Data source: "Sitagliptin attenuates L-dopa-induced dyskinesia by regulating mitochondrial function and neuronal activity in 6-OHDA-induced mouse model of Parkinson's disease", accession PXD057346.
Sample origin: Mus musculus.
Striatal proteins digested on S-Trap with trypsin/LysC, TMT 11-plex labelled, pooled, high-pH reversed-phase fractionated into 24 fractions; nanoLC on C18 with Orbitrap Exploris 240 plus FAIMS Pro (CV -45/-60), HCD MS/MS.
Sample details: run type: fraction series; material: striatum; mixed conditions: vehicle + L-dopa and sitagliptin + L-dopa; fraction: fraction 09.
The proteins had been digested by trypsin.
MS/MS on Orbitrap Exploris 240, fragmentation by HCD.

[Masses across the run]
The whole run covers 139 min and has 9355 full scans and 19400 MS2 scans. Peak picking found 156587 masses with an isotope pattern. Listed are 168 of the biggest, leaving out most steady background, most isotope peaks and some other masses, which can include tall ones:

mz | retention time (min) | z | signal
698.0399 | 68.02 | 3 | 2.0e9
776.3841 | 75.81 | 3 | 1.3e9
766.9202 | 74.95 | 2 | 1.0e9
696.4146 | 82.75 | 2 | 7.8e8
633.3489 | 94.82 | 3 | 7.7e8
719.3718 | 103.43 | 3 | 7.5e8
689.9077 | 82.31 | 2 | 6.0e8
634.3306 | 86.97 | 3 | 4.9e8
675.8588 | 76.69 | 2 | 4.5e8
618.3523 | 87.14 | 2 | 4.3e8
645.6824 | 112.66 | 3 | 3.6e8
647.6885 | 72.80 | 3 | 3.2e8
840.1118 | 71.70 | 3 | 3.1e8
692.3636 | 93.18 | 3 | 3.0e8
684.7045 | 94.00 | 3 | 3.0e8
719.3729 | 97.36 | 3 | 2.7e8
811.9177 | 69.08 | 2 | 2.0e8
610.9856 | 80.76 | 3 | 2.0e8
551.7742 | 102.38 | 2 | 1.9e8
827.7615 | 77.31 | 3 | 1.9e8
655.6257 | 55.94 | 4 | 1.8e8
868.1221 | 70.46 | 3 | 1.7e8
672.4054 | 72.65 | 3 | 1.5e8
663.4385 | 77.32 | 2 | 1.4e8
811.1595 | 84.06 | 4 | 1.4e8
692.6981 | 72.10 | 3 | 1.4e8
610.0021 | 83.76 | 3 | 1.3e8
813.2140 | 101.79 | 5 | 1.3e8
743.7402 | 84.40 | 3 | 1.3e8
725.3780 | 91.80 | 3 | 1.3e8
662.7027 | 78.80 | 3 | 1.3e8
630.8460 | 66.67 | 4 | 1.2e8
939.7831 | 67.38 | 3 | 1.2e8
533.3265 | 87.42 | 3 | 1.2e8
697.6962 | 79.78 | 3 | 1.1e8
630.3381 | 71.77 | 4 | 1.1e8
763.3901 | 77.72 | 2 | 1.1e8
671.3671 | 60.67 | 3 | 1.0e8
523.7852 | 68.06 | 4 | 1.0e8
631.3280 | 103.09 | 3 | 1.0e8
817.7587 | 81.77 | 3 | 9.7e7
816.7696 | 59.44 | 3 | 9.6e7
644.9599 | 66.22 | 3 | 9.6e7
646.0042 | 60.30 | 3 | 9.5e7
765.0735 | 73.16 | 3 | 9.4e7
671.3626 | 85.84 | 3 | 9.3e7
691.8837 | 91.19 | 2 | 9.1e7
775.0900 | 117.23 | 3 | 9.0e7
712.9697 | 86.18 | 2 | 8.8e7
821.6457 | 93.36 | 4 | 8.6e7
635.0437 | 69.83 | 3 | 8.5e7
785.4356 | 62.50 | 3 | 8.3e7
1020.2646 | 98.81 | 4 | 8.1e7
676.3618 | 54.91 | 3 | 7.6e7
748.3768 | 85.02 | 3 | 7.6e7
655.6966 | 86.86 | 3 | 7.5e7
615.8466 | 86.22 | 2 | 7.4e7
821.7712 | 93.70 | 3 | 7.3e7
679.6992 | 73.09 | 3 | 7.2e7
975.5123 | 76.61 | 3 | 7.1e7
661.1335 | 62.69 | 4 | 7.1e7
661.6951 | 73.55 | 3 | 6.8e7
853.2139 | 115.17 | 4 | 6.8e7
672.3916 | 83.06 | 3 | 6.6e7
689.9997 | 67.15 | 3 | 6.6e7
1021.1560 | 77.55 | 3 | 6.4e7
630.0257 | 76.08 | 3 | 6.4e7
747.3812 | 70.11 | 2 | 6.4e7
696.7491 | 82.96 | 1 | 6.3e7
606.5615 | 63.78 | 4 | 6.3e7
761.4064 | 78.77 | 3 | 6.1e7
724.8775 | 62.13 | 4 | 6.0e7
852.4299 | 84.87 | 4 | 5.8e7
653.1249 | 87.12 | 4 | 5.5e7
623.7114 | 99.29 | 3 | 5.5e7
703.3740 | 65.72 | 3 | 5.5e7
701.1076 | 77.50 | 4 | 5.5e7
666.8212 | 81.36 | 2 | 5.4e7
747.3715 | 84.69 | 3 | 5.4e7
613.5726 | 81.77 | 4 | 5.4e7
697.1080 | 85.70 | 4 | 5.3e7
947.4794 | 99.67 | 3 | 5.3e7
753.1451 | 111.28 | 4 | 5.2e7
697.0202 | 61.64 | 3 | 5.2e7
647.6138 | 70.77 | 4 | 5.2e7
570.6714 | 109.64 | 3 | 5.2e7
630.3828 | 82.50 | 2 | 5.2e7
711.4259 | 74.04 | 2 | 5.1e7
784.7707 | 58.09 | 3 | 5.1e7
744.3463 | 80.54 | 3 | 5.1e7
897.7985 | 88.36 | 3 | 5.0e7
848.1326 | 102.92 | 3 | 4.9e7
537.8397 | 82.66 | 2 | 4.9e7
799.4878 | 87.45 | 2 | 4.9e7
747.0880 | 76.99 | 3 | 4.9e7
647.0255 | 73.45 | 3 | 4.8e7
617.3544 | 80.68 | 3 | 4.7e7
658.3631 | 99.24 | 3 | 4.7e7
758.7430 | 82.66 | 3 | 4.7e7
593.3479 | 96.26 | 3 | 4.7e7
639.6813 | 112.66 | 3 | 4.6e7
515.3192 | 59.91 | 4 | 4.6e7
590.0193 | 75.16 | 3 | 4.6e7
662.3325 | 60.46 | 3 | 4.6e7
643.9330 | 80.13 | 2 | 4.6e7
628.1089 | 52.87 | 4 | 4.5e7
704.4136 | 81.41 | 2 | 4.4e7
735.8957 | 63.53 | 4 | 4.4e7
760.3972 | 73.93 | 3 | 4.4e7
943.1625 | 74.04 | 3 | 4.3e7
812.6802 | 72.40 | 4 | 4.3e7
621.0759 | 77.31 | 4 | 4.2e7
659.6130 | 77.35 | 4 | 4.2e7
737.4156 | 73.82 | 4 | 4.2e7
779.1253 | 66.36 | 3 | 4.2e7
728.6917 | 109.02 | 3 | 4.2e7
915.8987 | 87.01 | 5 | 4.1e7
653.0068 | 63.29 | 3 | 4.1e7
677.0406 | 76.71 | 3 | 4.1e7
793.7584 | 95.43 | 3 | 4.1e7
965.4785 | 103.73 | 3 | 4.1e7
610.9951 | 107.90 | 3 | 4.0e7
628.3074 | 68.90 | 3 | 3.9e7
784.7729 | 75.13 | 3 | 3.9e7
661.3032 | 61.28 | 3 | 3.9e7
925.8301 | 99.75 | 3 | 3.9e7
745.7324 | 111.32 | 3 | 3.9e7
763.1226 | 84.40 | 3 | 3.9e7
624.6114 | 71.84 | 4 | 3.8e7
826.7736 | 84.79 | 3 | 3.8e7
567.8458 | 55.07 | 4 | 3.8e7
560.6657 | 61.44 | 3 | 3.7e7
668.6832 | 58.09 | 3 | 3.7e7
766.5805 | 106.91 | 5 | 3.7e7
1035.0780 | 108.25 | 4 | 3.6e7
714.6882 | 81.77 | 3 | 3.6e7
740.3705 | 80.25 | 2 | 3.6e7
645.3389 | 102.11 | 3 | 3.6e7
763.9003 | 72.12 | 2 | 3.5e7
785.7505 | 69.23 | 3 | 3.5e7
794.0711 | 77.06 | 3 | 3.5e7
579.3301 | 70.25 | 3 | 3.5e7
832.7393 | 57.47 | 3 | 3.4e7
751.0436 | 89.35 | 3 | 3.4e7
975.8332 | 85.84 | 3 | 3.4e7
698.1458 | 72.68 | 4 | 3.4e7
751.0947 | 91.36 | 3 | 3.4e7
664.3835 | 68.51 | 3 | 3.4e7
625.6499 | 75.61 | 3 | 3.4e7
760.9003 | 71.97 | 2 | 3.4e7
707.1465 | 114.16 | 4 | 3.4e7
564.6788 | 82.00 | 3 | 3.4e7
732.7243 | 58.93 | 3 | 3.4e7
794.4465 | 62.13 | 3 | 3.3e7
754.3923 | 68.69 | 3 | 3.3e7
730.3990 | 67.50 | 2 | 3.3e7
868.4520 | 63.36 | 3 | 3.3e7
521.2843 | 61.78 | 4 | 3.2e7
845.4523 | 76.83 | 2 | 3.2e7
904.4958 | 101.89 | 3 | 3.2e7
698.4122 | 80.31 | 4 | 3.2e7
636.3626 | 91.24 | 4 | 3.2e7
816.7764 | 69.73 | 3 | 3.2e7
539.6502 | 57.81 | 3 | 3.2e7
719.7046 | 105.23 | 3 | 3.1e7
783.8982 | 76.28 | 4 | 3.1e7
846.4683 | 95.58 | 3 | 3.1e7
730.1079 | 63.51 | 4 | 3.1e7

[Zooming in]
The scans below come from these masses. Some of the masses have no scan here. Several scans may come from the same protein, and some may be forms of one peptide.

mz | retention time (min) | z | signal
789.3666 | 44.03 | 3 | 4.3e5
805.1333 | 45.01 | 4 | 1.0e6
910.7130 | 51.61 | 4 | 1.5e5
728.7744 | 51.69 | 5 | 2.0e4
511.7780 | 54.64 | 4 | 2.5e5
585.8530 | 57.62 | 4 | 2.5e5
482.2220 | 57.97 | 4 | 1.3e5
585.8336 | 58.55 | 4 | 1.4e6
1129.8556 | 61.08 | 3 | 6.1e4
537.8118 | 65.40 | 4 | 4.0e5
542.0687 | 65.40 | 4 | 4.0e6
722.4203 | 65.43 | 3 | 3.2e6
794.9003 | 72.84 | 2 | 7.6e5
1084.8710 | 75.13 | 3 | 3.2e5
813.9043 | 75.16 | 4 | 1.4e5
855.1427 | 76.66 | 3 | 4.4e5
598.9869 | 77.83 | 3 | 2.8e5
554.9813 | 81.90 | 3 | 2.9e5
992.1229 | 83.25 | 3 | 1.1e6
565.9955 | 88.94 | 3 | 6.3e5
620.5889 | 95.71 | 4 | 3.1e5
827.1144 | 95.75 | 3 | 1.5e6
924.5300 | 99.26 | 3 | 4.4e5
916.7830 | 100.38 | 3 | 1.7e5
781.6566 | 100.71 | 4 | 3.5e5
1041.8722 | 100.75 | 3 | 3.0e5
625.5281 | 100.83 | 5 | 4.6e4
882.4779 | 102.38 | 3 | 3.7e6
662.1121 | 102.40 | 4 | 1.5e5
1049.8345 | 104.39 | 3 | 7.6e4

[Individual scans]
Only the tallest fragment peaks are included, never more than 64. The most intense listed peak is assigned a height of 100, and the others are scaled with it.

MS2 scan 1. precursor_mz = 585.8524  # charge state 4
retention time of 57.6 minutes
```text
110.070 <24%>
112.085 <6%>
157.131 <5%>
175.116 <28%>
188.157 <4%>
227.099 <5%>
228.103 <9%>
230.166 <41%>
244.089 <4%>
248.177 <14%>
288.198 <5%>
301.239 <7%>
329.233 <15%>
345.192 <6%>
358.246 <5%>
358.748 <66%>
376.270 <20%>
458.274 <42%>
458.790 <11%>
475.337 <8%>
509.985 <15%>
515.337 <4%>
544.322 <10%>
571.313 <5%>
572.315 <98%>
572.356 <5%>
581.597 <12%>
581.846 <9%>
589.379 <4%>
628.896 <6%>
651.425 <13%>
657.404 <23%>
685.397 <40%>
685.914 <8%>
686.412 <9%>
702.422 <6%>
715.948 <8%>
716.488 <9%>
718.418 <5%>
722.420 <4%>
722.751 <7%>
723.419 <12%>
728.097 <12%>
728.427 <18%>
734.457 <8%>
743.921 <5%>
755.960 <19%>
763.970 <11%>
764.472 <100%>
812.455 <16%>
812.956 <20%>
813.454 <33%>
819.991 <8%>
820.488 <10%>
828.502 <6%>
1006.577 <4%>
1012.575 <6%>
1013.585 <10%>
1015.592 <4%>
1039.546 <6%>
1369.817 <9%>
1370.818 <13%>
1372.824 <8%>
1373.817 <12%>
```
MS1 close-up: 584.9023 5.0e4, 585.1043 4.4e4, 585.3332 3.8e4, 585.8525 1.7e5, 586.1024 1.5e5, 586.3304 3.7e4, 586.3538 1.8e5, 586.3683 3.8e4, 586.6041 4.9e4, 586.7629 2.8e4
Peak assignments:
- 175.12: y1
- 716.49: y4
- 358.75: y4(2+)
- 651.43: y7(2+)
- 715.95: y8(2+)
- 764.47: y9(2+)
- 509.99: y9(3+)
- 828.50: y10(2+)
- 1006.58: y13(2+)
- 329.23: b1
- 458.27: b2
- 572.32: b3
- 685.40: b4
- 813.45: b5
- 1039.55: b7
- 812.96: b10(2+)
- 515.34: y2-NH3
- 755.96: y9-NH3(2+)
- 819.99: y10-NH3(2+)
- 301.24: a1
- 544.32: a3
- 657.40: a4
- 581.60: p-NH3(4+)
- 227.10: internal-PE
- 244.09: internal-EN
- 812.46: internal-PEIK(tmt)D
- 112.09: Imm-R-NH3
- 230.17: intact tag
- 581.85: p-NH3(4+) isotope
- 820.49: y10-NH3(2+) isotope
Top hit: (tmt)-VENLQPEIK(tmt)DIAK(tmt)R [high]

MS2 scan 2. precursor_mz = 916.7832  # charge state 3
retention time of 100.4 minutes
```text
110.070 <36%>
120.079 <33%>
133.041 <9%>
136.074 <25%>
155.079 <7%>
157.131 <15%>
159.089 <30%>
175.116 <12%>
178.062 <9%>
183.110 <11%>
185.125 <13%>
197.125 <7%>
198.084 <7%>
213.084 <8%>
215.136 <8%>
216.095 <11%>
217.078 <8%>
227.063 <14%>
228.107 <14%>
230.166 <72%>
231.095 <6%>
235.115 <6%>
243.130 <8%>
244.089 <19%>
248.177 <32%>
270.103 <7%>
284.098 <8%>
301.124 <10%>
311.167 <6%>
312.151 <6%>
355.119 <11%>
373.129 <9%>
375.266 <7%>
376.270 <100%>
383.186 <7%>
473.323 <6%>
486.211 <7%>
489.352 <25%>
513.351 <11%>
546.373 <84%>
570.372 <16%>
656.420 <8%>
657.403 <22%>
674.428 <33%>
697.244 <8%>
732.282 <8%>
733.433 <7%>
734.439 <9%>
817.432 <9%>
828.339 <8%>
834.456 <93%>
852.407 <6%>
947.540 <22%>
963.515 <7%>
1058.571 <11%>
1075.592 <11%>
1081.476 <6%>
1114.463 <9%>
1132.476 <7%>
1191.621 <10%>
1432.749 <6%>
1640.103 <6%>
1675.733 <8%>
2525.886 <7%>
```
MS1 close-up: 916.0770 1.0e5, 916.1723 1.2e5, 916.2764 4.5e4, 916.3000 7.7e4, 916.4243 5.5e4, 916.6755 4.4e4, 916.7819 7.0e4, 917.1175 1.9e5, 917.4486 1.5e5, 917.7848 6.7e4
Peak assignments:
- 376.27: y1
- 489.35: y2
- 546.37: y3
- 674.43: y4
- 834.46: y5
- 947.54: y6
- 1075.59: y7
- 1432.75: y10
- 301.12: b2
- 732.28: b6
- 1132.48: b10
- 656.42: y4-H2O
- 657.40: y4-NH3
- 817.43: y5-NH3
- 1058.57: y7-NH3
- 284.10: b2-NH3
- 828.34: b7-NH3
- 1114.46: b10-H2O
- 157.13: internal-IA-CO
- 185.13: internal-IA
- 197.13: internal-TL-H2O
- 198.08: internal-NT-H2O
- 213.08: internal-TE-H2O
- 215.14: internal-TL
- 216.10: internal-NT
- 217.08: internal-TD
- 231.10: internal-TE
- 243.13: internal-EI
- 244.09: internal-DQ
- 355.12: internal-EDQ-H2O
- 373.13: internal-EDQ
- 486.21: internal-IEDQ
- 133.04: Imm-C(cam)
- 159.09: Imm-W
- 230.17: intact tag
Top hit: WNTDNTLGTEIAIEDQIC(cam)QGLK(tmt) [high]

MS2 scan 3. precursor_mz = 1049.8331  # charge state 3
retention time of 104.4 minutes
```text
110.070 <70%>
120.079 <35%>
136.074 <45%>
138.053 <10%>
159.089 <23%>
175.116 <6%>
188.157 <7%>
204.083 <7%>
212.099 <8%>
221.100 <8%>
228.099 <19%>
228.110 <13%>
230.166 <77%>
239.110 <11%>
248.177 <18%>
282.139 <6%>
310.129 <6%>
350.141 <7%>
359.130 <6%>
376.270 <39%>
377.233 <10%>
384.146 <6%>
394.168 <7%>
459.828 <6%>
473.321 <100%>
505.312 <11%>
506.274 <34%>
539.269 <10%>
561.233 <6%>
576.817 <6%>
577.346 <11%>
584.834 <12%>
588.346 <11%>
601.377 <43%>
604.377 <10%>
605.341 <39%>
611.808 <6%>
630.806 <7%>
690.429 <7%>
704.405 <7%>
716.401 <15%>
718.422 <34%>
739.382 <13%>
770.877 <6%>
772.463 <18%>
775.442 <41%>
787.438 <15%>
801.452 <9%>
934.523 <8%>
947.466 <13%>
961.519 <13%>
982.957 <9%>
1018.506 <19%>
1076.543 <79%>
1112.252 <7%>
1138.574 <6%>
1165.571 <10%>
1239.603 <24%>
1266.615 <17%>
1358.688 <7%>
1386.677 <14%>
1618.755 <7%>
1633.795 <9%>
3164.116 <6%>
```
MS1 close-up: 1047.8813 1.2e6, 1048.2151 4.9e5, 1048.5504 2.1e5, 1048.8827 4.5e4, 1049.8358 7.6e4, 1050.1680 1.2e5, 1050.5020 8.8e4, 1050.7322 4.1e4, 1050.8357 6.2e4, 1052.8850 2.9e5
Peak assignments:
- 376.27: y1
- 473.32: y2
- 601.38: y4
- 716.40: y5
- 787.44: y6
- 947.47: y7
- 1018.51: y8
- 1165.57: y9
- 1266.62: y10
- 377.23: b1
- 506.27: b2
- 605.34: b3
- 718.42: b4
- 775.44: b5
- 961.52: b6
- 1076.54: b7
- 1239.60: b8
- 1386.68: b9
- 982.96: b14-H2O(2+)
- 577.35: a3
- 690.43: a4
- 221.10: internal-HT-H2O
- 239.11: internal-HT
- 359.13: internal-GWD
- 110.07: Imm-H
- 120.08: Imm-F
- 136.07: Imm-Y
- 159.09: Imm-W
- 230.17: intact tag
Top hit: (tmt)-FEVLGWDYFTEQHTFAC(cam)ADGAPK(tmt) [high]

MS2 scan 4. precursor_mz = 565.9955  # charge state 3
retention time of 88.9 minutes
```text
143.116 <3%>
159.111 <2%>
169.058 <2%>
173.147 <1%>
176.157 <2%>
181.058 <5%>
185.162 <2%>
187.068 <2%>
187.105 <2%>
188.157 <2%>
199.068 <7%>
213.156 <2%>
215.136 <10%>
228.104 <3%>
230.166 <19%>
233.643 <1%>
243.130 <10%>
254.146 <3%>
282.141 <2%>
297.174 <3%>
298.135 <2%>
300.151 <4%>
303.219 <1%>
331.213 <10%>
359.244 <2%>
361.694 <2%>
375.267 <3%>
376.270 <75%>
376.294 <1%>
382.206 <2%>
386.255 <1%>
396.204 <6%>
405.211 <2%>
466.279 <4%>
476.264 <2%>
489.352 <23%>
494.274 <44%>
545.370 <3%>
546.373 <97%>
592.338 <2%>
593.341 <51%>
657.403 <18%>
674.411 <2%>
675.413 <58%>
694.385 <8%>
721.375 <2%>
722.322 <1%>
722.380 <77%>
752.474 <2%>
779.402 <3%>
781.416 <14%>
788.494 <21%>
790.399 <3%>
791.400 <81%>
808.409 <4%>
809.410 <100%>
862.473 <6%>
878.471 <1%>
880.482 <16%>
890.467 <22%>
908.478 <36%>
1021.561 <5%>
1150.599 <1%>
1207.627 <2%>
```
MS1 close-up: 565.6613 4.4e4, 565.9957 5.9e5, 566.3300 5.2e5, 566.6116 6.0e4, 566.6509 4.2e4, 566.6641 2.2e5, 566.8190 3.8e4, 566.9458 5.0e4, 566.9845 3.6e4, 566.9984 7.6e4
Peak assignments:
- 376.27: y1
- 489.35: y2
- 546.37: y3
- 675.41: y4
- 788.49: y5
- 331.21: b1
- 494.27: b2
- 593.34: b3
- 722.38: b4
- 809.41: b5
- 908.48: b6
- 1021.56: b7
- 1150.60: b8
- 1207.63: b9
- 359.24: y1-NH3
- 657.40: y4-H2O
- 476.26: b2-H2O
- 791.40: b5-H2O
- 890.47: b6-H2O
- 303.22: a1
- 466.28: a2
- 694.39: a4
- 781.42: a5
- 880.48: a6
- 159.11: internal-SV-CO
- 169.06: internal-EG-H2O
- 185.16: internal-VL-CO
- 187.07: internal-EG
- 187.11: internal-SV
- 213.16: internal-VL
- 215.14: internal-LE-CO
- 243.13: internal-LE
- 282.14: internal-LEG-H2O
- 300.15: internal-LEG
- 230.17: intact tag
Top hit: (tmt)-TYVESVLEGIK(tmt) [high]

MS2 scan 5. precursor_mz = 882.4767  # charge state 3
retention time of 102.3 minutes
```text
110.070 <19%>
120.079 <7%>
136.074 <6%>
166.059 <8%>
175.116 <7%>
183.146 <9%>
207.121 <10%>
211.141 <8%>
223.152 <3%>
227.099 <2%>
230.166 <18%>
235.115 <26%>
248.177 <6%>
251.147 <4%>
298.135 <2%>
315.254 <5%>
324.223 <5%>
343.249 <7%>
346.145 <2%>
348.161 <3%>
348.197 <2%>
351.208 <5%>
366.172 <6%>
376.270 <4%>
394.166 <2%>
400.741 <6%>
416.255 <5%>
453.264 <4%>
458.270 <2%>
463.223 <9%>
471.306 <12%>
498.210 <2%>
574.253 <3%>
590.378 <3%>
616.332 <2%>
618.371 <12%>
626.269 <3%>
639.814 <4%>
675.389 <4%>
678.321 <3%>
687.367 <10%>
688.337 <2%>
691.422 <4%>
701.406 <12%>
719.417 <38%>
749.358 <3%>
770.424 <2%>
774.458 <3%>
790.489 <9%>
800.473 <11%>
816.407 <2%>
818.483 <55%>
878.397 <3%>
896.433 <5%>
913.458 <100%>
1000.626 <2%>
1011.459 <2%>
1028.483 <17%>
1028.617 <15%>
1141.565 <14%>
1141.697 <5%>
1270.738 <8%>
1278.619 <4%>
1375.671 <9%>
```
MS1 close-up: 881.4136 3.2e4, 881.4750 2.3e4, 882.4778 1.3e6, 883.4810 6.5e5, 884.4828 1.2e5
Peak assignments:
- 175.12: y1
- 416.26: y3
- 616.33: y5
- 687.37: y6
- 816.41: y7
- 913.46: y8
- 1028.48: y9
- 1141.57: y10
- 1278.62: y11
- 639.81: y11(2+)
- 1375.67: y12
- 688.34: y12(2+)
- 343.25: b1
- 471.31: b2
- 618.37: b3
- 719.42: b4
- 818.48: b5
- 1028.62: b7
- 1141.70: b8
- 1270.74: b9
- 896.43: y8-NH3
- 1011.46: y9-NH3
- 701.41: b4-H2O
- 800.47: b5-H2O
- 315.25: a1
- 590.38: a3
- 691.42: a4
- 790.49: a5
- 1000.63: a7
- 183.15: internal-PL-CO
- 207.12: internal-PH-CO
- 211.14: internal-PL
- 223.15: internal-HL-CO
- 227.10: internal-EP
- 235.12: internal-PH
- 251.15: internal-HL
- 298.14: internal-PEA
- 324.22: internal-PLL
- 348.20: internal-PHL
- 366.17: internal-HLD
- 453.26: internal-PLLE
- 463.22: internal-PHLD
- 498.21: internal-PEAAE
- 626.27: internal-PEAAEQ
- 110.07: Imm-H
- 120.08: Imm-F
- 230.17: intact tag
Top hit: (tmt)-IQFTVPLLEPHLDPEAAEQIR [high]

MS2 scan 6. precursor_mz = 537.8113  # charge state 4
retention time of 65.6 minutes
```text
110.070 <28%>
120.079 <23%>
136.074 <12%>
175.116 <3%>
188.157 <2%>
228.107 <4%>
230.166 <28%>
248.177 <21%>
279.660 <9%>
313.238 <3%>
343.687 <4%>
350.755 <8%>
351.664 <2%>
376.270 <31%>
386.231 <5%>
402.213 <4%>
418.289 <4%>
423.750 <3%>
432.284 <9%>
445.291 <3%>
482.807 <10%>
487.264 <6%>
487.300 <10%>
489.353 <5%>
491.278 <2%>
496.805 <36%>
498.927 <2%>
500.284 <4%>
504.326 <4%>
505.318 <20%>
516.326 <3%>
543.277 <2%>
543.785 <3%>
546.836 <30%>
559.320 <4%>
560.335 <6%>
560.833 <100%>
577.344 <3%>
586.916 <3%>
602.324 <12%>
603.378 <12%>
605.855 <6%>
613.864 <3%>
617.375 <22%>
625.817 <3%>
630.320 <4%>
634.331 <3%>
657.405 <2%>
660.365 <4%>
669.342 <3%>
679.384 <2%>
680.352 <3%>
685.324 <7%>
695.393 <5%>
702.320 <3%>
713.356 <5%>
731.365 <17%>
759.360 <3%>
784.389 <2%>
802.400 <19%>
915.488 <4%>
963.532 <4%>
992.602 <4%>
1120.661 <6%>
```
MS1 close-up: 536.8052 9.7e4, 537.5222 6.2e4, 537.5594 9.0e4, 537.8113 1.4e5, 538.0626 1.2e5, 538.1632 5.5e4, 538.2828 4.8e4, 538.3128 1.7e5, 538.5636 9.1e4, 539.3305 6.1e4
Peak assignments:
- 376.27: y1
- 602.32: y3
- 731.37: y4
- 802.40: y5
- 915.49: y6
- 350.76: b2(2+)
- 432.28: b3(2+)
- 992.60: b4
- 496.81: b4(2+)
- 1120.66: b5
- 560.83: b5(2+)
- 617.38: b6(2+)
- 487.30: y2-H2O
- 713.36: y4-H2O
- 784.39: y5-H2O
- 634.33: y9-H2O(2+)
- 136.07: Imm-Y
- 230.17: intact tag
Top hit: (tmt)-K(tmt)LYEQILAEN(-nh3)EK(tmt) [medium]

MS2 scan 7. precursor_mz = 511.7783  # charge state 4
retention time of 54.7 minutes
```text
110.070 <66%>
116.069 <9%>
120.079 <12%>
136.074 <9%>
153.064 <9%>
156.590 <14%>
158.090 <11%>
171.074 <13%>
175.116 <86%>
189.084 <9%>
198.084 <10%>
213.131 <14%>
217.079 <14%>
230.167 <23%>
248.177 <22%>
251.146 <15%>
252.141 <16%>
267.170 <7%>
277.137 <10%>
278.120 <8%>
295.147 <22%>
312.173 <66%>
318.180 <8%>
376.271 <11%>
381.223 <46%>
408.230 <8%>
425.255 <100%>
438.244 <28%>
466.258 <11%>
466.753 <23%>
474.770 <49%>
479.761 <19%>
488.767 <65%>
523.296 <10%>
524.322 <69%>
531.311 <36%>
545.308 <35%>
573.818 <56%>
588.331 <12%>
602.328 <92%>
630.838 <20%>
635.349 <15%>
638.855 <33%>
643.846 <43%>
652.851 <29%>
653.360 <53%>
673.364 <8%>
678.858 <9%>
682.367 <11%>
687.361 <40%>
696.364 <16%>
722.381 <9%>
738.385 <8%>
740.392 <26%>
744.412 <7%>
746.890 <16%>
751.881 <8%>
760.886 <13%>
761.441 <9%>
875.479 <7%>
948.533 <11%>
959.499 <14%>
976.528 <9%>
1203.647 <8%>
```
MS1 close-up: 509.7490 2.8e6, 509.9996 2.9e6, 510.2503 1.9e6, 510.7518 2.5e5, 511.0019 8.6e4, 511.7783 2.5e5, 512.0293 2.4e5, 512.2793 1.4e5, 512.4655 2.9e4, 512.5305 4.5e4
Peak assignments:
- 175.12: y1
- 312.17: y2
- 156.59: y2(2+)
- 425.26: y3
- 213.13: y3(2+)
- 524.32: y4
- 653.36: y5
- 740.39: y6
- 267.17: b2(2+)
- 761.44: b4
- 381.22: b4(2+)
- 875.48: b5
- 438.24: b5(2+)
- 976.53: b6
- 488.77: b6(2+)
- 545.31: b7(2+)
- 573.82: b8(2+)
- 1203.65: b9
- 602.33: b9(2+)
- 652.85: b10(2+)
- 696.36: b11(2+)
- 760.89: b12(2+)
- 158.09: y1-NH3
- 295.15: y2-NH3
- 408.23: y3-NH3
- 635.35: y5-H2O
- 318.18: y5-H2O(2+)
- 722.38: y6-H2O
- 744.41: b4-NH3
- 959.50: b6-NH3
- 479.76: b6-H2O(2+)
- 643.85: b10-H2O(2+)
- 687.36: b11-H2O(2+)
- 751.88: b12-H2O(2+)
- 948.53: a6
- 171.07: internal-TS-H2O
- 189.08: internal-TS
- 217.08: internal-SE
- 251.15: internal-IH
- 110.07: Imm-H
- 120.08: Imm-F
- 230.17: intact tag
Top hit: (tmt)-FRLDNTLGGTSEVIHR [high]

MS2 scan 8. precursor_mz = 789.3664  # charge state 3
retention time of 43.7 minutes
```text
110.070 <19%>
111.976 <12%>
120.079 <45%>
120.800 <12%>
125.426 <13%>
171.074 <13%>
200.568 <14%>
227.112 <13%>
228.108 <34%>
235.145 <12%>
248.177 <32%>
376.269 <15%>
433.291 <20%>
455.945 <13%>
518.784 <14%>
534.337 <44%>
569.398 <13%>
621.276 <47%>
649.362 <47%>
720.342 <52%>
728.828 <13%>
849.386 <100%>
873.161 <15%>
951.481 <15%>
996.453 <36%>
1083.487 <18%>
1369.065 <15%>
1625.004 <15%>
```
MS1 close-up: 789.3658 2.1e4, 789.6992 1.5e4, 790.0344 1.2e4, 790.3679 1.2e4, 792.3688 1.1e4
Peak assignments:
- 376.27: y1
- 433.29: y2
- 534.34: y3
- 649.36: y4
- 951.48: y7
- 621.28: b4
- 720.34: b5
- 849.39: b6
- 996.45: b7
- 1083.49: b8
- 120.08: Imm-F
Top hit: (tmt)-SC(cam)SGVEFSTSGSSNTDTGK(tmt) [high]

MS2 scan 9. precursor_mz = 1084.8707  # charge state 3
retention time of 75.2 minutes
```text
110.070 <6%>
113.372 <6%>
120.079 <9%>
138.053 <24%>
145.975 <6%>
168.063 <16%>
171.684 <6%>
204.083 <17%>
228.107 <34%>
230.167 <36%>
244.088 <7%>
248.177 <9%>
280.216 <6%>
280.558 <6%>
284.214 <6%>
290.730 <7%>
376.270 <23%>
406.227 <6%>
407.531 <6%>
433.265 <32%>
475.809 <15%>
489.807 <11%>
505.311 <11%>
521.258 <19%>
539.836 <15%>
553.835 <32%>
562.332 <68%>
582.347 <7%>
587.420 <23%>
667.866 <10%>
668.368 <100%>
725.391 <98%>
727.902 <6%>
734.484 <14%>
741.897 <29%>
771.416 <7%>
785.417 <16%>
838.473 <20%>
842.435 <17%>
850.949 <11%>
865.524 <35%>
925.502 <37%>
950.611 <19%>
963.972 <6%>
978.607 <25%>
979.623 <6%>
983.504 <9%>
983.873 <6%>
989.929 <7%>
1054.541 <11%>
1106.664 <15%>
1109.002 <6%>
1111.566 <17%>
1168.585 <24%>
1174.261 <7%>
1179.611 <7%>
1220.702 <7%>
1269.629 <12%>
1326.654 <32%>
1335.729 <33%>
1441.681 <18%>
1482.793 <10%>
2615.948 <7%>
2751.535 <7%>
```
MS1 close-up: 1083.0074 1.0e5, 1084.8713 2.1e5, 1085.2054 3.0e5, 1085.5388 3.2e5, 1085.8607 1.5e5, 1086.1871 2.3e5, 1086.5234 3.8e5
Peak assignments:
- 376.27: y1
- 505.31: y2
- 562.33: y3
- 725.39: y4
- 838.47: y5
- 925.50: y6
- 1054.54: y7
- 1111.57: y8
- 1168.59: y9
- 1269.63: y10
- 1326.65: y11
- 1441.68: y12
- 587.42: b1
- 734.48: b2
- 865.52: b3
- 433.27: b3(2+)
- 978.61: b4
- 489.81: b4(2+)
- 1106.66: b5
- 553.84: b5(2+)
- 582.35: b6(2+)
- 1220.70: b7
- 1335.73: b8
- 668.37: b8(2+)
- 1482.79: b9
- 741.90: b9(2+)
- 785.42: b10(2+)
- 842.44: b11(2+)
- 963.97: b13(2+)
- 950.61: a4
- 244.09: internal-QN(deam)
- 120.08: Imm-F
- 230.17: intact tag
Top hit: (tmt)-K(tmt)FMIQGGDFSNQN(deam)GTGGESIYGEK(tmt) [fairly high]

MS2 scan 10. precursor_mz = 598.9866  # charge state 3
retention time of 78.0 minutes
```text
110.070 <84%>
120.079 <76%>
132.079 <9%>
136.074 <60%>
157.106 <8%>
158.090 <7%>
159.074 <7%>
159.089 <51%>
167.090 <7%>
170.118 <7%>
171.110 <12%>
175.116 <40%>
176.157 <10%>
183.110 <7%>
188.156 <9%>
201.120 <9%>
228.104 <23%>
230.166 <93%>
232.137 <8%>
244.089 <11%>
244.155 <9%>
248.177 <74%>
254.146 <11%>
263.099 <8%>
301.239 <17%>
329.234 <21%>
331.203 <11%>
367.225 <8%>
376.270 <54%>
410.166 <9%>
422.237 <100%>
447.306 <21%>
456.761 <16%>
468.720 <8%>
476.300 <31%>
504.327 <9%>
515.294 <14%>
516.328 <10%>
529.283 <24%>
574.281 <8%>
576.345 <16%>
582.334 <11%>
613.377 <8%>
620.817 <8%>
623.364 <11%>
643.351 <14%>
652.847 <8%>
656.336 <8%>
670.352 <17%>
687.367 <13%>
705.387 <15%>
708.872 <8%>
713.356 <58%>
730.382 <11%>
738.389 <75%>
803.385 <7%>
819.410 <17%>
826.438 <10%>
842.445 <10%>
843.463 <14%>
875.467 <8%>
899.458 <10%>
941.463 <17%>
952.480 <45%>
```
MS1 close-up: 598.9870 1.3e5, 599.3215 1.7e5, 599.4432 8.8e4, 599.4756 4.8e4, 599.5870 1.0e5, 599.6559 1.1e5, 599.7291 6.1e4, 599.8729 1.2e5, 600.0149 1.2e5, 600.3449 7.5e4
Peak assignments:
- 175.12: y1
- 232.14: y2
- 331.20: y3
- 244.16: y4(2+)
- 730.38: y7
- 843.46: y8
- 422.24: y8(2+)
- 529.28: y10(2+)
- 329.23: b1
- 476.30: b2
- 623.36: b3
- 738.39: b4
- 952.48: b6
- 157.11: y1-H2O
- 158.09: y1-NH3
- 656.34: y6-NH3
- 713.36: y7-NH3
- 826.44: y8-NH3
- 941.46: y9-NH3
- 301.24: a1
- 171.11: internal-IG
- 244.09: internal-GGE
- 263.10: internal-FD
- 410.17: internal-FFD
- 120.08: Imm-F
- 230.17: intact tag
Top hit: (tmt)-VFFDVDIGGERVGR [high]

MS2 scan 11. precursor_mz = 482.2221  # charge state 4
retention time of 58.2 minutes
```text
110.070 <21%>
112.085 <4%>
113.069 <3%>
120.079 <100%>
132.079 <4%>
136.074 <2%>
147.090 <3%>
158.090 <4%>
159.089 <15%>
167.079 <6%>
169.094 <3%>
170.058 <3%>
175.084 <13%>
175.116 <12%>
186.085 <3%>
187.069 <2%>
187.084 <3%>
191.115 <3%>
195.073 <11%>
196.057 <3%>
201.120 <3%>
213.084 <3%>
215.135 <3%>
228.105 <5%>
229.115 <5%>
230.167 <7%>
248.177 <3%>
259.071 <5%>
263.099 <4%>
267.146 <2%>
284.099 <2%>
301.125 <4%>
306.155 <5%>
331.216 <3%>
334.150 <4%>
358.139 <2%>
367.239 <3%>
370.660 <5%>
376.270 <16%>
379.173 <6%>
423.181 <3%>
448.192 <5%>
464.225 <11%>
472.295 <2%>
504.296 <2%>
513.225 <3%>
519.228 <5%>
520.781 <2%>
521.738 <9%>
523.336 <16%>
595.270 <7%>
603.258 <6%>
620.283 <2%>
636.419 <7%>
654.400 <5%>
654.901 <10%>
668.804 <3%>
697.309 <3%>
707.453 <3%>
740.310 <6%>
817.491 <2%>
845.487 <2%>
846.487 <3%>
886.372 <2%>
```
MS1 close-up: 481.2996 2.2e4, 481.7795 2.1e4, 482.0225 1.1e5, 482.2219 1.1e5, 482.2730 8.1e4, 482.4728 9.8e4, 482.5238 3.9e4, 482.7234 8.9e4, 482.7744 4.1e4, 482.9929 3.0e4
Peak assignments:
- 175.12: y1
- 331.22: y2
- 620.28: y4
- 379.17: y5(2+)
- 464.23: y7(2+)
- 521.74: y8(2+)
- 595.27: y9(2+)
- 668.80: y10(2+)
- 334.15: b2
- 448.19: b3
- 519.23: b4
- 158.09: y1-NH3
- 603.26: y4-NH3
- 740.31: y5-NH3
- 370.66: y5-NH3(2+)
- 513.23: y8-NH3(2+)
- 306.16: a2
- 186.09: internal-NA
- 187.07: internal-DA
- 263.10: internal-FD
- 301.13: internal-WN
- 110.07: Imm-H
- 112.09: Imm-R-NH3
- 120.08: Imm-F
- 159.09: Imm-W
Top hit: FWNAAFFDAVHC(cam)ERR [high]

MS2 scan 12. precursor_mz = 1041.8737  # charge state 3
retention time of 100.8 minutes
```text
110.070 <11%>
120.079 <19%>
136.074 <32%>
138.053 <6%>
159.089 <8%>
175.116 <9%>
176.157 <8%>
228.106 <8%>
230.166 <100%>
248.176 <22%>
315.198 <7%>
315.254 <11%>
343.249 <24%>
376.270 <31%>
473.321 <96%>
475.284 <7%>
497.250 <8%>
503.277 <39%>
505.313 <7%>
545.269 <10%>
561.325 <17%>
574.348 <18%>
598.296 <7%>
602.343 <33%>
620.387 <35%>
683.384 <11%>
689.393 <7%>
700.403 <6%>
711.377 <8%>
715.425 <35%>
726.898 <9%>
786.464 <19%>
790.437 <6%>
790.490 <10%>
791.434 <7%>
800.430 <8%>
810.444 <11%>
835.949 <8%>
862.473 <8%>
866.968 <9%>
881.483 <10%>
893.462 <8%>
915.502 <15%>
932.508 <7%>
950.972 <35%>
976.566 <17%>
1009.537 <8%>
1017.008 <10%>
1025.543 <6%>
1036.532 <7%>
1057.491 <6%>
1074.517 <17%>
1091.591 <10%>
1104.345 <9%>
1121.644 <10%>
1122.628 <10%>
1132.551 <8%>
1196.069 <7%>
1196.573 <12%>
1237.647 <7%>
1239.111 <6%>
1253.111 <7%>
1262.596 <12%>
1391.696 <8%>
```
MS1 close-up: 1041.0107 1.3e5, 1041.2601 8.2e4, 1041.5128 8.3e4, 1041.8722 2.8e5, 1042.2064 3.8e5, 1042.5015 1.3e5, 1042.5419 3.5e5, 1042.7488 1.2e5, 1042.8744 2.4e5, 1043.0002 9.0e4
Peak assignments:
- 376.27: y1
- 473.32: y2
- 620.39: y3
- 790.49: y5
- 976.57: y6
- 1091.59: y7
- 343.25: b1
- 503.28: b2
- 602.34: b3
- 715.43: b4
- 786.46: b5
- 915.50: b6
- 1132.55: b8
- 1017.01: b14(2+)
- 1074.52: b15(2+)
- 1196.07: b17(2+)
- 1196.57: y17-NH3(2+)
- 1253.11: y18-NH3(2+)
- 315.25: a1
- 475.28: a2
- 574.35: a3
- 120.08: Imm-F
- 159.09: Imm-W
- 230.17: intact tag
Top hit: (tmt)-LC(cam)VIAEC(cam)GELK(tmt)EGDDWGIFPK(tmt) [high]

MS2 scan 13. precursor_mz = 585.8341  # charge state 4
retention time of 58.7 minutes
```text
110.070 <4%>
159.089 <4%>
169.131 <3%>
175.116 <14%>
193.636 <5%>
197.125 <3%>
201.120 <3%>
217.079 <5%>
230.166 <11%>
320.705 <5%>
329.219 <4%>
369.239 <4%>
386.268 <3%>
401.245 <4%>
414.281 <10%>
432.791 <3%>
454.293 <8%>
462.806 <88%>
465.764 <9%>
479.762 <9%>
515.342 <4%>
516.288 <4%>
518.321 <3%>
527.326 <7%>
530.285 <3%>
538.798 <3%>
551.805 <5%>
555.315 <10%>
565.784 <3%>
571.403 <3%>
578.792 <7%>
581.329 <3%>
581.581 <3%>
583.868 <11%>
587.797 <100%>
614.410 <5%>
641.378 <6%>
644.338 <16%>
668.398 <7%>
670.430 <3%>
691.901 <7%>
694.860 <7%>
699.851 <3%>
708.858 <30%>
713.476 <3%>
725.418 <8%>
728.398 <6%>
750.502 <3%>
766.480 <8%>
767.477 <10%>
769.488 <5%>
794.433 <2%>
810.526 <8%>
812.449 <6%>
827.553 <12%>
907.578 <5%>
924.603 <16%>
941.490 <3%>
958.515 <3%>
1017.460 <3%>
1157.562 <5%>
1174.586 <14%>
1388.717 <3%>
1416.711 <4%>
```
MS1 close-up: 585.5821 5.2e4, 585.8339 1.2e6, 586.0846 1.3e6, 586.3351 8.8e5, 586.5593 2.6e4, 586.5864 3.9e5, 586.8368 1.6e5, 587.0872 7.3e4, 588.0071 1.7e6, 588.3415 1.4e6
Peak assignments:
- 175.12: y1
- 827.55: y5
- 414.28: y5(2+)
- 924.60: y6
- 462.81: y6(2+)
- 527.33: y7(2+)
- 583.87: y8(2+)
- 641.38: y9(2+)
- 691.90: y10(2+)
- 386.27: b1
- 193.64: b1(2+)
- 958.52: b6
- 479.76: b6(2+)
- 530.29: b7(2+)
- 1174.59: b8
- 587.80: b8(2+)
- 644.34: b9(2+)
- 1416.71: b10
- 708.86: b10(2+)
- 515.34: y2-NH3
- 614.41: y3-NH3
- 713.48: y4-NH3
- 810.53: y5-NH3
- 907.58: y6-NH3
- 454.29: y6-NH3(2+)
- 518.32: y7-H2O(2+)
- 555.32: b2-NH3
- 668.40: b3-NH3
- 725.42: b4-NH3
- 812.45: b5-NH3
- 941.49: b6-NH3
- 1157.56: b8-NH3
- 578.79: b8-H2O(2+)
- 699.85: b10-H2O(2+)
- 1388.72: a10
- 581.33: p-H2O(4+)
- 581.58: p-NH3(4+)
- 169.13: internal-PV-CO
- 197.13: internal-PV
- 217.08: internal-SE
- 159.09: Imm-W
- 230.17: intact tag
Top hit: (tmt)-RWIGSETDLEPPVVK(tmt)R [high]

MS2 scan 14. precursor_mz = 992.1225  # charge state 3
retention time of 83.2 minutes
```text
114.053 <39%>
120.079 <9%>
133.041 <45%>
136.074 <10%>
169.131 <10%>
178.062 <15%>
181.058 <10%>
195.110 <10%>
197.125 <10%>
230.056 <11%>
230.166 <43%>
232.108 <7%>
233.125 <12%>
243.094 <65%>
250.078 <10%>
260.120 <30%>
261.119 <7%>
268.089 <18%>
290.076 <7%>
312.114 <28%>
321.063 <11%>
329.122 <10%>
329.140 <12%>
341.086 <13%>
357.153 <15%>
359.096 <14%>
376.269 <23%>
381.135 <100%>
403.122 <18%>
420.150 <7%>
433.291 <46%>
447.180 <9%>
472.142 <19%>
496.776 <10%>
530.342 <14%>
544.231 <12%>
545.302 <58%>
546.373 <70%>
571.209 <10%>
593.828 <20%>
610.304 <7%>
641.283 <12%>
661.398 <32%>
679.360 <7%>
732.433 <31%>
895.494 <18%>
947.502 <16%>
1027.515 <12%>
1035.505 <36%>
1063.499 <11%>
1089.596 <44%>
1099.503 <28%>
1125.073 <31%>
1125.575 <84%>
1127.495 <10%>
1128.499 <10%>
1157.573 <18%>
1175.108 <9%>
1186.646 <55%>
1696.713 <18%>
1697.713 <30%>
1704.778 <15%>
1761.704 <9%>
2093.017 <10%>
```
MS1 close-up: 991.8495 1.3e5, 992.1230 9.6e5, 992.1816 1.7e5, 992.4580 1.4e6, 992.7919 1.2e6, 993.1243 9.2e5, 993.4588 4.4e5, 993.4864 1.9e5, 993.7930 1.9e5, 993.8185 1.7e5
Peak assignments:
- 376.27: y1
- 433.29: y2
- 546.37: y3
- 661.40: y4
- 732.43: y5
- 895.49: y6
- 496.78: y7(2+)
- 1089.60: y8
- 545.30: y8(2+)
- 1186.65: y9
- 593.83: y9(2+)
- 114.05: b1
- 243.09: b2
- 403.12: b3
- 357.15: internal-C(cam)VP
- 447.18: internal-PYAD
- 544.23: internal-PPYAD
- 610.30: internal-PVC(cam)PR
- 641.28: internal-PPPYAD
- 133.04: Imm-C(cam)
- 136.07: Imm-Y
- 230.17: intact tag
Top hit: (ac)-AEC(cam)C(cam)VPVC(cam)PRPM(ox)C(cam)IPPPYADLGK(tmt) [high]

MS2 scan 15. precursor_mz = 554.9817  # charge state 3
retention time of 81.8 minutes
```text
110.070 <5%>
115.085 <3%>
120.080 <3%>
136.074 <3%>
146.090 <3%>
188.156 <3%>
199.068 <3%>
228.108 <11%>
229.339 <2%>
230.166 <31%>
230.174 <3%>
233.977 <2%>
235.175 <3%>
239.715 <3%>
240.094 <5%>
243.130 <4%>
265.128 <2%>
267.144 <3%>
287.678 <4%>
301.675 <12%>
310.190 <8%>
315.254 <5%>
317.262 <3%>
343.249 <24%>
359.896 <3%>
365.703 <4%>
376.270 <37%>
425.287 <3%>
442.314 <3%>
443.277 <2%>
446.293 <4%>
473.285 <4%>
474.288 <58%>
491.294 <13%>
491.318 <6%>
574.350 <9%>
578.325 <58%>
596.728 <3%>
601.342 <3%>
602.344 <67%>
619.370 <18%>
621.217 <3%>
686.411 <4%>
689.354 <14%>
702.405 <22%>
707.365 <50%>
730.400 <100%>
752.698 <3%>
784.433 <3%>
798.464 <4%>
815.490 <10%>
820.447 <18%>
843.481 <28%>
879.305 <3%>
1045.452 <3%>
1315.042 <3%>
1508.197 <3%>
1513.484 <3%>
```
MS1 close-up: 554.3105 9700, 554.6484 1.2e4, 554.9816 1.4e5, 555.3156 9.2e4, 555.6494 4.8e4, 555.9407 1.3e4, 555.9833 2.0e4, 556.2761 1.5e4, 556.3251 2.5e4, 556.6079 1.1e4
Peak assignments:
- 376.27: y1
- 491.29: y2
- 578.33: y3
- 707.37: y4
- 820.45: y5
- 343.25: b1
- 474.29: b2
- 602.34: b3
- 730.40: b4
- 843.48: b5
- 473.29: y2-H2O
- 689.35: y4-H2O
- 315.25: a1
- 446.29: a2
- 574.35: a3
- 702.41: a4
- 815.49: a5
- 243.13: internal-LE
- 230.17: intact tag
Top hit: (tmt)-LMQQLLESDK(tmt) [high]

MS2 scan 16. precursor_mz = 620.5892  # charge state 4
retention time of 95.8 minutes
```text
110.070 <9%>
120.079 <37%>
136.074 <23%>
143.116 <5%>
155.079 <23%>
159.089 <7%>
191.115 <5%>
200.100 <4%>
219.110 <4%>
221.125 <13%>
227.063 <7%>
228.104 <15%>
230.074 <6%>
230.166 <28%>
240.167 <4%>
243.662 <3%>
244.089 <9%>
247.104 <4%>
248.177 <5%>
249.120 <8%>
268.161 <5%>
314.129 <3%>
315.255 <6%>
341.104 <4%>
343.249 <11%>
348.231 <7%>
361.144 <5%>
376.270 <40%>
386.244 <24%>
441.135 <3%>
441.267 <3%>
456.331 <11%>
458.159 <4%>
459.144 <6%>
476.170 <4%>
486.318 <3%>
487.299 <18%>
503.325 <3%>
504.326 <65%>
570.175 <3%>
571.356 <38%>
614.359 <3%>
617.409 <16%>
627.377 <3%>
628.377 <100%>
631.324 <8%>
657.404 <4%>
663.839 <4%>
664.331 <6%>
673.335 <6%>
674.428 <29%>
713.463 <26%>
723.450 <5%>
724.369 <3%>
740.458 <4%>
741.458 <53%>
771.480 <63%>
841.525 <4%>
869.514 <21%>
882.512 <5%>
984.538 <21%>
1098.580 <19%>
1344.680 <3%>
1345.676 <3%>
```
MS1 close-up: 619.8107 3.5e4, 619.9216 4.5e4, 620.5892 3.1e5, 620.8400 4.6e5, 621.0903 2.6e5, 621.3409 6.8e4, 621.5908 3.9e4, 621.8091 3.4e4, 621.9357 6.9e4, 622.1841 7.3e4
Peak assignments:
- 376.27: y1
- 504.33: y2
- 617.41: y3
- 674.43: y4
- 771.48: y5
- 386.24: y5(2+)
- 343.25: b1
- 456.33: b2
- 571.36: b3
- 628.38: b4
- 741.46: b5
- 869.51: b6
- 984.54: b7
- 1098.58: b8
- 486.32: y2-H2O
- 487.30: y2-NH3
- 657.40: y4-NH3
- 882.51: y6-NH3
- 723.45: b5-H2O
- 1344.68: b10-H2O
- 315.26: a1
- 713.46: a5
- 841.53: a6
- 155.08: internal-PG
- 191.12: internal-FA-CO
- 200.10: internal-AQ
- 219.11: internal-FA
- 221.13: internal-TF-CO
- 230.07: internal-DN
- 244.09: internal-QD
- 249.12: internal-TF
- 268.16: internal-PGI
- 120.08: Imm-F
- 136.07: Imm-Y
- 230.17: intact tag
- 1345.68: b10-H2O isotope
Top hit: (tmt)-LLDGIQDNYTFAQPGIQK(tmt) [high]

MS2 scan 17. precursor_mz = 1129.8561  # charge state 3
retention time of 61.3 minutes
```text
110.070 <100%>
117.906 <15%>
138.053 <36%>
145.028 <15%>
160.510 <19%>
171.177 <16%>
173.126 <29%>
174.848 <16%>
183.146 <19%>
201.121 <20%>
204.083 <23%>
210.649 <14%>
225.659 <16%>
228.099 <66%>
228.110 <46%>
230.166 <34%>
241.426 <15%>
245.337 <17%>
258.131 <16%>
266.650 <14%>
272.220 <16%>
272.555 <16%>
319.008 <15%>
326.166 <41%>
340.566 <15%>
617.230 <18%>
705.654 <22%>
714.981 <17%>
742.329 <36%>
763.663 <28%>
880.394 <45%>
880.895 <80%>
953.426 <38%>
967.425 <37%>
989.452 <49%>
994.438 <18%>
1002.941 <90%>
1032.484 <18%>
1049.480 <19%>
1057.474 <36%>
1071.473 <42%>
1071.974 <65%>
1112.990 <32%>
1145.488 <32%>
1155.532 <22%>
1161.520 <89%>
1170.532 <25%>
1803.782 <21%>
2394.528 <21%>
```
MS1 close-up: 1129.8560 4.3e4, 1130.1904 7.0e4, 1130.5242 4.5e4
Peak assignments:
- 1032.48: b7
- 1161.52: b8
- 880.39: b13(2+)
- 967.43: b15(2+)
- 1002.94: b16(2+)
- 1071.47: b17(2+)
- 994.44: b16-NH3(2+)
- 326.17: internal-VEP
- 110.07: Imm-H
- 230.17: intact tag
- 880.90: b13(2+) isotope
- 1071.97: b17(2+) isotope
Top hit: (tmt)-TQEQC(cam)GVEPRTEDSSAHM(ox)LPLDSQGASLV [low]

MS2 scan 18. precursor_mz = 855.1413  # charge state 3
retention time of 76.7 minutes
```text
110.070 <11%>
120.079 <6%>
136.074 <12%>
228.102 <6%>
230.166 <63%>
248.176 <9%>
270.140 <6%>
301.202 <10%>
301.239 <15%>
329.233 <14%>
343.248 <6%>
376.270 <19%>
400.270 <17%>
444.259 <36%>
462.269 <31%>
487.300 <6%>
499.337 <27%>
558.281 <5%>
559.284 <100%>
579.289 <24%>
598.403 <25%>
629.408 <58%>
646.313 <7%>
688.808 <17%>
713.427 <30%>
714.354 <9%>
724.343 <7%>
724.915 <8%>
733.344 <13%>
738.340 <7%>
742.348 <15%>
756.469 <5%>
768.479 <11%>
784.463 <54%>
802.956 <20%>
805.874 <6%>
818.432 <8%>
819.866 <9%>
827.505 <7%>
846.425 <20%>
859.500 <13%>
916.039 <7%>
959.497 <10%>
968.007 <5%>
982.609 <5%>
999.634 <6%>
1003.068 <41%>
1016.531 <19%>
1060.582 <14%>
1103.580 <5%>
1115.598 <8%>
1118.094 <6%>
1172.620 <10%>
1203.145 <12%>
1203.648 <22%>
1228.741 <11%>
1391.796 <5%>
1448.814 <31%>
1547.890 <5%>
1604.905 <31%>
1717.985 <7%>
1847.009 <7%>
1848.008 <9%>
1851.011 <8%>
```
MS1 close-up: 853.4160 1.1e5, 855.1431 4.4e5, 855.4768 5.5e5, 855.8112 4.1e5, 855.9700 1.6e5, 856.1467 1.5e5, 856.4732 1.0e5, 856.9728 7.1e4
Peak assignments:
- 376.27: y1
- 629.41: y4
- 999.63: y7
- 1228.74: y9
- 1391.80: y10
- 1448.81: y11
- 724.92: y11(2+)
- 1547.89: y12
- 1604.91: y13
- 802.96: y13(2+)
- 1717.99: y14
- 859.50: y14(2+)
- 916.04: y15(2+)
- 1003.07: y17(2+)
- 1060.58: y18(2+)
- 1118.09: y19(2+)
- 329.23: b1
- 444.26: b2
- 559.28: b3
- 646.31: b4
- 733.34: b5
- 846.43: b6
- 1016.53: b8
- 1115.60: b9
- 1172.62: b10
- 968.01: b16(2+)
- 768.48: y5-NH3
- 982.61: y7-NH3
- 959.50: b16-NH3(2+)
- 301.24: a1
- 818.43: a6
- 136.07: Imm-Y
- 230.17: intact tag
Top hit: (tmt)-VN(deam)N(deam)SSLIGVGYTQTLRPGVK(tmt) [high]

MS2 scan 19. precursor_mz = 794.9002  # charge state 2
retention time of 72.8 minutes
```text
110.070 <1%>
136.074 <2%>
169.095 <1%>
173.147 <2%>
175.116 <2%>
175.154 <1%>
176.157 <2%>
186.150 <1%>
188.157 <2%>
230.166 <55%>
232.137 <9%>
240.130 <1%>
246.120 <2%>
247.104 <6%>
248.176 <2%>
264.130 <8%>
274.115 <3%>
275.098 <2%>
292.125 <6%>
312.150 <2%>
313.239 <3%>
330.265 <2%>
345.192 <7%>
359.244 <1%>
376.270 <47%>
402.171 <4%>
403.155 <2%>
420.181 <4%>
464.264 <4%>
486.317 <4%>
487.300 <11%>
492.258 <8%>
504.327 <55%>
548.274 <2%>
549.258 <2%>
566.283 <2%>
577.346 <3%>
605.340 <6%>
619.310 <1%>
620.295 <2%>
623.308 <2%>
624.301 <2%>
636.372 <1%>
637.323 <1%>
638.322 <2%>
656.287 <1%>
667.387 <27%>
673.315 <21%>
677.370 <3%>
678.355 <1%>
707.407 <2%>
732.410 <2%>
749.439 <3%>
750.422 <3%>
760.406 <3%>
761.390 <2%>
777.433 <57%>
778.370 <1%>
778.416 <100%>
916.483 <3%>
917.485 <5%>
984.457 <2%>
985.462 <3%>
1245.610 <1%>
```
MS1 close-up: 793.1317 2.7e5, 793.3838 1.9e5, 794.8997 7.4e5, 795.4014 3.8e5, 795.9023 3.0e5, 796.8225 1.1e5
Peak assignments:
- 175.12: y1
- 232.14: y2
- 673.32: y7
- 984.46: y10
- 345.19: b1
- 492.26: b2
- 605.34: b3
- 916.48: b6
- 656.29: y7-NH3
- 464.26: a2
- 577.35: a3
- 230.17: intact tag
Top hit: (tmt)-DFLPVDPAASN(deam)GR [very low]

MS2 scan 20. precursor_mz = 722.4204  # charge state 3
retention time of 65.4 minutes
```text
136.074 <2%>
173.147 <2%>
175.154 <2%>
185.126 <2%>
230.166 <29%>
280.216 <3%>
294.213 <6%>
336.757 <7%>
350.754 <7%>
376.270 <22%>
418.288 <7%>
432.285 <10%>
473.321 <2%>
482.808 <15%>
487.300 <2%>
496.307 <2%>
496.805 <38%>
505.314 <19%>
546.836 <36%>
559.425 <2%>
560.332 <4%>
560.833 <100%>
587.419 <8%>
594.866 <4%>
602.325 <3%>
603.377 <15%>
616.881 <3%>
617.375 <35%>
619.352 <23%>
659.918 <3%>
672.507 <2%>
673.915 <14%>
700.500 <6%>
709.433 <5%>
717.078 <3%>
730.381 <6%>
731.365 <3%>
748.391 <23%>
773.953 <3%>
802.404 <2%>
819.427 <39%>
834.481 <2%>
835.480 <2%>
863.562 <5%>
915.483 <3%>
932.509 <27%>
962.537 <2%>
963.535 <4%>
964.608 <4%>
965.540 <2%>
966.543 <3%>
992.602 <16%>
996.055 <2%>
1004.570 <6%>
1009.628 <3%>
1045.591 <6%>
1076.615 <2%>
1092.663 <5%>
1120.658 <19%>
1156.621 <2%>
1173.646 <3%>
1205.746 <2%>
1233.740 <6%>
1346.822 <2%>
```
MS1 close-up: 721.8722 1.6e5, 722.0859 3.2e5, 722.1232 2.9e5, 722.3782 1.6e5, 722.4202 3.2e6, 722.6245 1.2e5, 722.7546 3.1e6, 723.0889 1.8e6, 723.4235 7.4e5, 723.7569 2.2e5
Peak assignments:
- 376.27: y1
- 505.31: y2
- 619.35: y3
- 748.39: y4
- 819.43: y5
- 932.51: y6
- 1045.59: y7
- 1173.65: y8
- 587.42: b1
- 294.21: b1(2+)
- 700.50: b2
- 350.75: b2(2+)
- 863.56: b3
- 432.29: b3(2+)
- 992.60: b4
- 496.81: b4(2+)
- 1120.66: b5
- 560.83: b5(2+)
- 1233.74: b6
- 617.38: b6(2+)
- 1346.82: b7
- 673.92: b7(2+)
- 709.43: b8(2+)
- 773.95: b9(2+)
- 487.30: y2-H2O
- 602.33: y3-NH3
- 730.38: y4-H2O
- 731.37: y4-NH3
- 802.40: y5-NH3
- 915.48: y6-NH3
- 1156.62: y8-NH3
- 559.43: a1
- 672.51: a2
- 964.61: a4
- 1092.66: a5
- 1205.75: a6
- 185.13: internal-LA
- 136.07: Imm-Y
- 230.17: intact tag
Top hit: (tmt)-K(tmt)LYEQILAENEK(tmt) [high]

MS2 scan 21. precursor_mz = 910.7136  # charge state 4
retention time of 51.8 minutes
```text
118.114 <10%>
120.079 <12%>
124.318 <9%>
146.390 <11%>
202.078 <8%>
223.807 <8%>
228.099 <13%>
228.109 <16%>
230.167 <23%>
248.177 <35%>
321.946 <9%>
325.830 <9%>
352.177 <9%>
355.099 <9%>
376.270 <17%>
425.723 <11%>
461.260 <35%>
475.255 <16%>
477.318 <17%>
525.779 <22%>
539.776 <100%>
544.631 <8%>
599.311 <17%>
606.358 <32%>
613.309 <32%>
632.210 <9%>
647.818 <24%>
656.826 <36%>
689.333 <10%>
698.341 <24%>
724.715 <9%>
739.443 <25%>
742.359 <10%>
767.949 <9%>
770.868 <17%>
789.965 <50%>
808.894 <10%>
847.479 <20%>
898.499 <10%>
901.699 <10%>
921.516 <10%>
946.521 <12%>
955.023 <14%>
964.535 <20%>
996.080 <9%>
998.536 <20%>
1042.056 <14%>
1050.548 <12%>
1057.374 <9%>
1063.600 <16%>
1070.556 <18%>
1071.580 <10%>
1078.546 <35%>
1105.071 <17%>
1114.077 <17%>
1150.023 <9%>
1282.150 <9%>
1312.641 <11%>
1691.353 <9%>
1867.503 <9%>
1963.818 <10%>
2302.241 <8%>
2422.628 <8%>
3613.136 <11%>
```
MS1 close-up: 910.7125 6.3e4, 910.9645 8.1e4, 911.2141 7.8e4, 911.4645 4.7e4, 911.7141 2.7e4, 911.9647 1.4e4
Peak assignments:
- 376.27: y1
- 477.32: y2
- 606.36: y3
- 964.54: y7
- 1063.60: y8
- 739.44: y10(2+)
- 789.97: y11(2+)
- 847.48: y12(2+)
- 955.02: y14(2+)
- 998.54: y15(2+)
- 1042.06: y16(2+)
- 1070.56: y17(2+)
- 1114.08: y18(2+)
- 475.26: b7(2+)
- 1078.55: b8
- 539.78: b8(2+)
- 613.31: b9(2+)
- 1312.64: b10
- 656.83: b10(2+)
- 946.52: y14-NH3(2+)
- 1105.07: y18-H2O(2+)
- 689.33: b4-NH3
- 647.82: b10-H2O(2+)
- 698.34: b11-H2O(2+)
- 202.08: internal-SN
- 120.08: Imm-F
- 230.17: intact tag
Top hit: TK(tmt)SC(cam)SGVEFSTSGSSNTDTGK(tmt)VSGTLETK(tmt) [high]

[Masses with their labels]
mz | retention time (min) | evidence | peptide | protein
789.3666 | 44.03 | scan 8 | (tmt)-SC(cam)SGVEFSTSGSSNTDTGK(tmt) | Vdac2
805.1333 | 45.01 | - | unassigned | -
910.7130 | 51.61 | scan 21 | TK(tmt)SC(cam)SGVEFSTSGSSNTDTGK(tmt)VSGTLETK(tmt) | Vdac2
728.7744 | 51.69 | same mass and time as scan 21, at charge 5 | TK(tmt)SC(cam)SGVEFSTSGSSNTDTGK(tmt)VSGTLETK(tmt) | Vdac2
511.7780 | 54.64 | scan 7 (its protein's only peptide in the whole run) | (tmt)-FRLDNTLGGTSEVIHR | Sin3a (rests on one peptide)
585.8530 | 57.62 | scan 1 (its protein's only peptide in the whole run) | (tmt)-VENLQPEIK(tmt)DIAK(tmt)R | Cox18 (rests on one peptide)
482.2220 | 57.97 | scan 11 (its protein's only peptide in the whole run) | FWNAAFFDAVHC(cam)ERR | Kiaa0513 (rests on one peptide)
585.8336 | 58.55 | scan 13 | (tmt)-RWIGSETDLEPPVVK(tmt)R | Ppp1r12a
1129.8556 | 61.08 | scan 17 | (tmt)-TQEQC(cam)GVEPRTEDSSAHM(ox)LPLDSQGASLV (uncertain) | Ppp1r1a, if the peptide is right
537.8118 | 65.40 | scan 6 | (tmt)-K(tmt)LYEQILAEN(-nh3)EK(tmt) (uncertain) | Ppp1r12a, if the peptide is right
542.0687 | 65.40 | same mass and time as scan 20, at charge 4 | (tmt)-K(tmt)LYEQILAENEK(tmt) | Ppp1r12a
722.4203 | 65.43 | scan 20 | (tmt)-K(tmt)LYEQILAENEK(tmt) | Ppp1r12a
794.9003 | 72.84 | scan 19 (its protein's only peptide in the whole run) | (tmt)-DFLPVDPAASN(deam)GR (only a guess) | Ptprf, if the peptide is right (rests on one peptide)
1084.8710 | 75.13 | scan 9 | (tmt)-K(tmt)FMIQGGDFSNQN(deam)GTGGESIYGEK(tmt) | Ppid
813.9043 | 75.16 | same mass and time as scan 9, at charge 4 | (tmt)-K(tmt)FMIQGGDFSNQN(deam)GTGGESIYGEK(tmt) | Ppid
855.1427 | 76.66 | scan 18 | (tmt)-VN(deam)N(deam)SSLIGVGYTQTLRPGVK(tmt) | Vdac2
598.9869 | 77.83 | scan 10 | (tmt)-VFFDVDIGGERVGR | Ppid
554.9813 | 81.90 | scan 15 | (tmt)-LMQQLLESDK(tmt) | Gcn1
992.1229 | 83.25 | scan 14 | (ac)-AEC(cam)C(cam)VPVC(cam)PRPM(ox)C(cam)IPPPYADLGK(tmt) | Vdac2
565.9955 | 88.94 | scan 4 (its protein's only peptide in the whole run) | (tmt)-TYVESVLEGIK(tmt) | Mapda (rests on one peptide)
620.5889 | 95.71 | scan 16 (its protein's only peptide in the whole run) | (tmt)-LLDGIQDNYTFAQPGIQK(tmt) | Tbc1d22b (rests on one peptide)
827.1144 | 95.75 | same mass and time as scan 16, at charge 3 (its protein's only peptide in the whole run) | (tmt)-LLDGIQDNYTFAQPGIQK(tmt) | Tbc1d22b (rests on one peptide)
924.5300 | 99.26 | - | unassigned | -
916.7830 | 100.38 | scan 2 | WNTDNTLGTEIAIEDQIC(cam)QGLK(tmt) | Vdac2
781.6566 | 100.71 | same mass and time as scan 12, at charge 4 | (tmt)-LC(cam)VIAEC(cam)GELK(tmt)EGDDWGIFPK(tmt) | Ppid
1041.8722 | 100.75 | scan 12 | (tmt)-LC(cam)VIAEC(cam)GELK(tmt)EGDDWGIFPK(tmt) | Ppid
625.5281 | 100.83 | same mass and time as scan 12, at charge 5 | (tmt)-LC(cam)VIAEC(cam)GELK(tmt)EGDDWGIFPK(tmt) | Ppid
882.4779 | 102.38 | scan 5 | (tmt)-IQFTVPLLEPHLDPEAAEQIR | Ppp1r1a
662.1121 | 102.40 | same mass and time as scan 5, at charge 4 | (tmt)-IQFTVPLLEPHLDPEAAEQIR | Ppp1r1a
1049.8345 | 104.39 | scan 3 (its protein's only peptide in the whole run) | (tmt)-FEVLGWDYFTEQHTFAC(cam)ADGAPK(tmt) | Hexosyltransferase (Q80TE1) (rests on one peptide)

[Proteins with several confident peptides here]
- Scans 2, 8, 14, 18 and 21: 5 peptides of Non-selective voltage-gated ion channel VDAC2 (Vdac2, Q60930). These scans cover residues 2-24, 45-73, 87-108 and 249-268 of its 295 residues.
- Scans 9, 10 and 12: 3 peptides of Peptidyl-prolyl cis-trans isomerase D (Ppid, Q9CR16). These scans cover residues 18-31, 79-102 and 175-195 of its 370 residues.
- Scans 13 and 20: 2 peptides of Protein phosphatase 1 regulatory subunit 12A (Ppp1r12a, Q9DBR7). These scans cover residues 16-31 and 933-944 of its 1029 residues. Scan 6 may belong here too.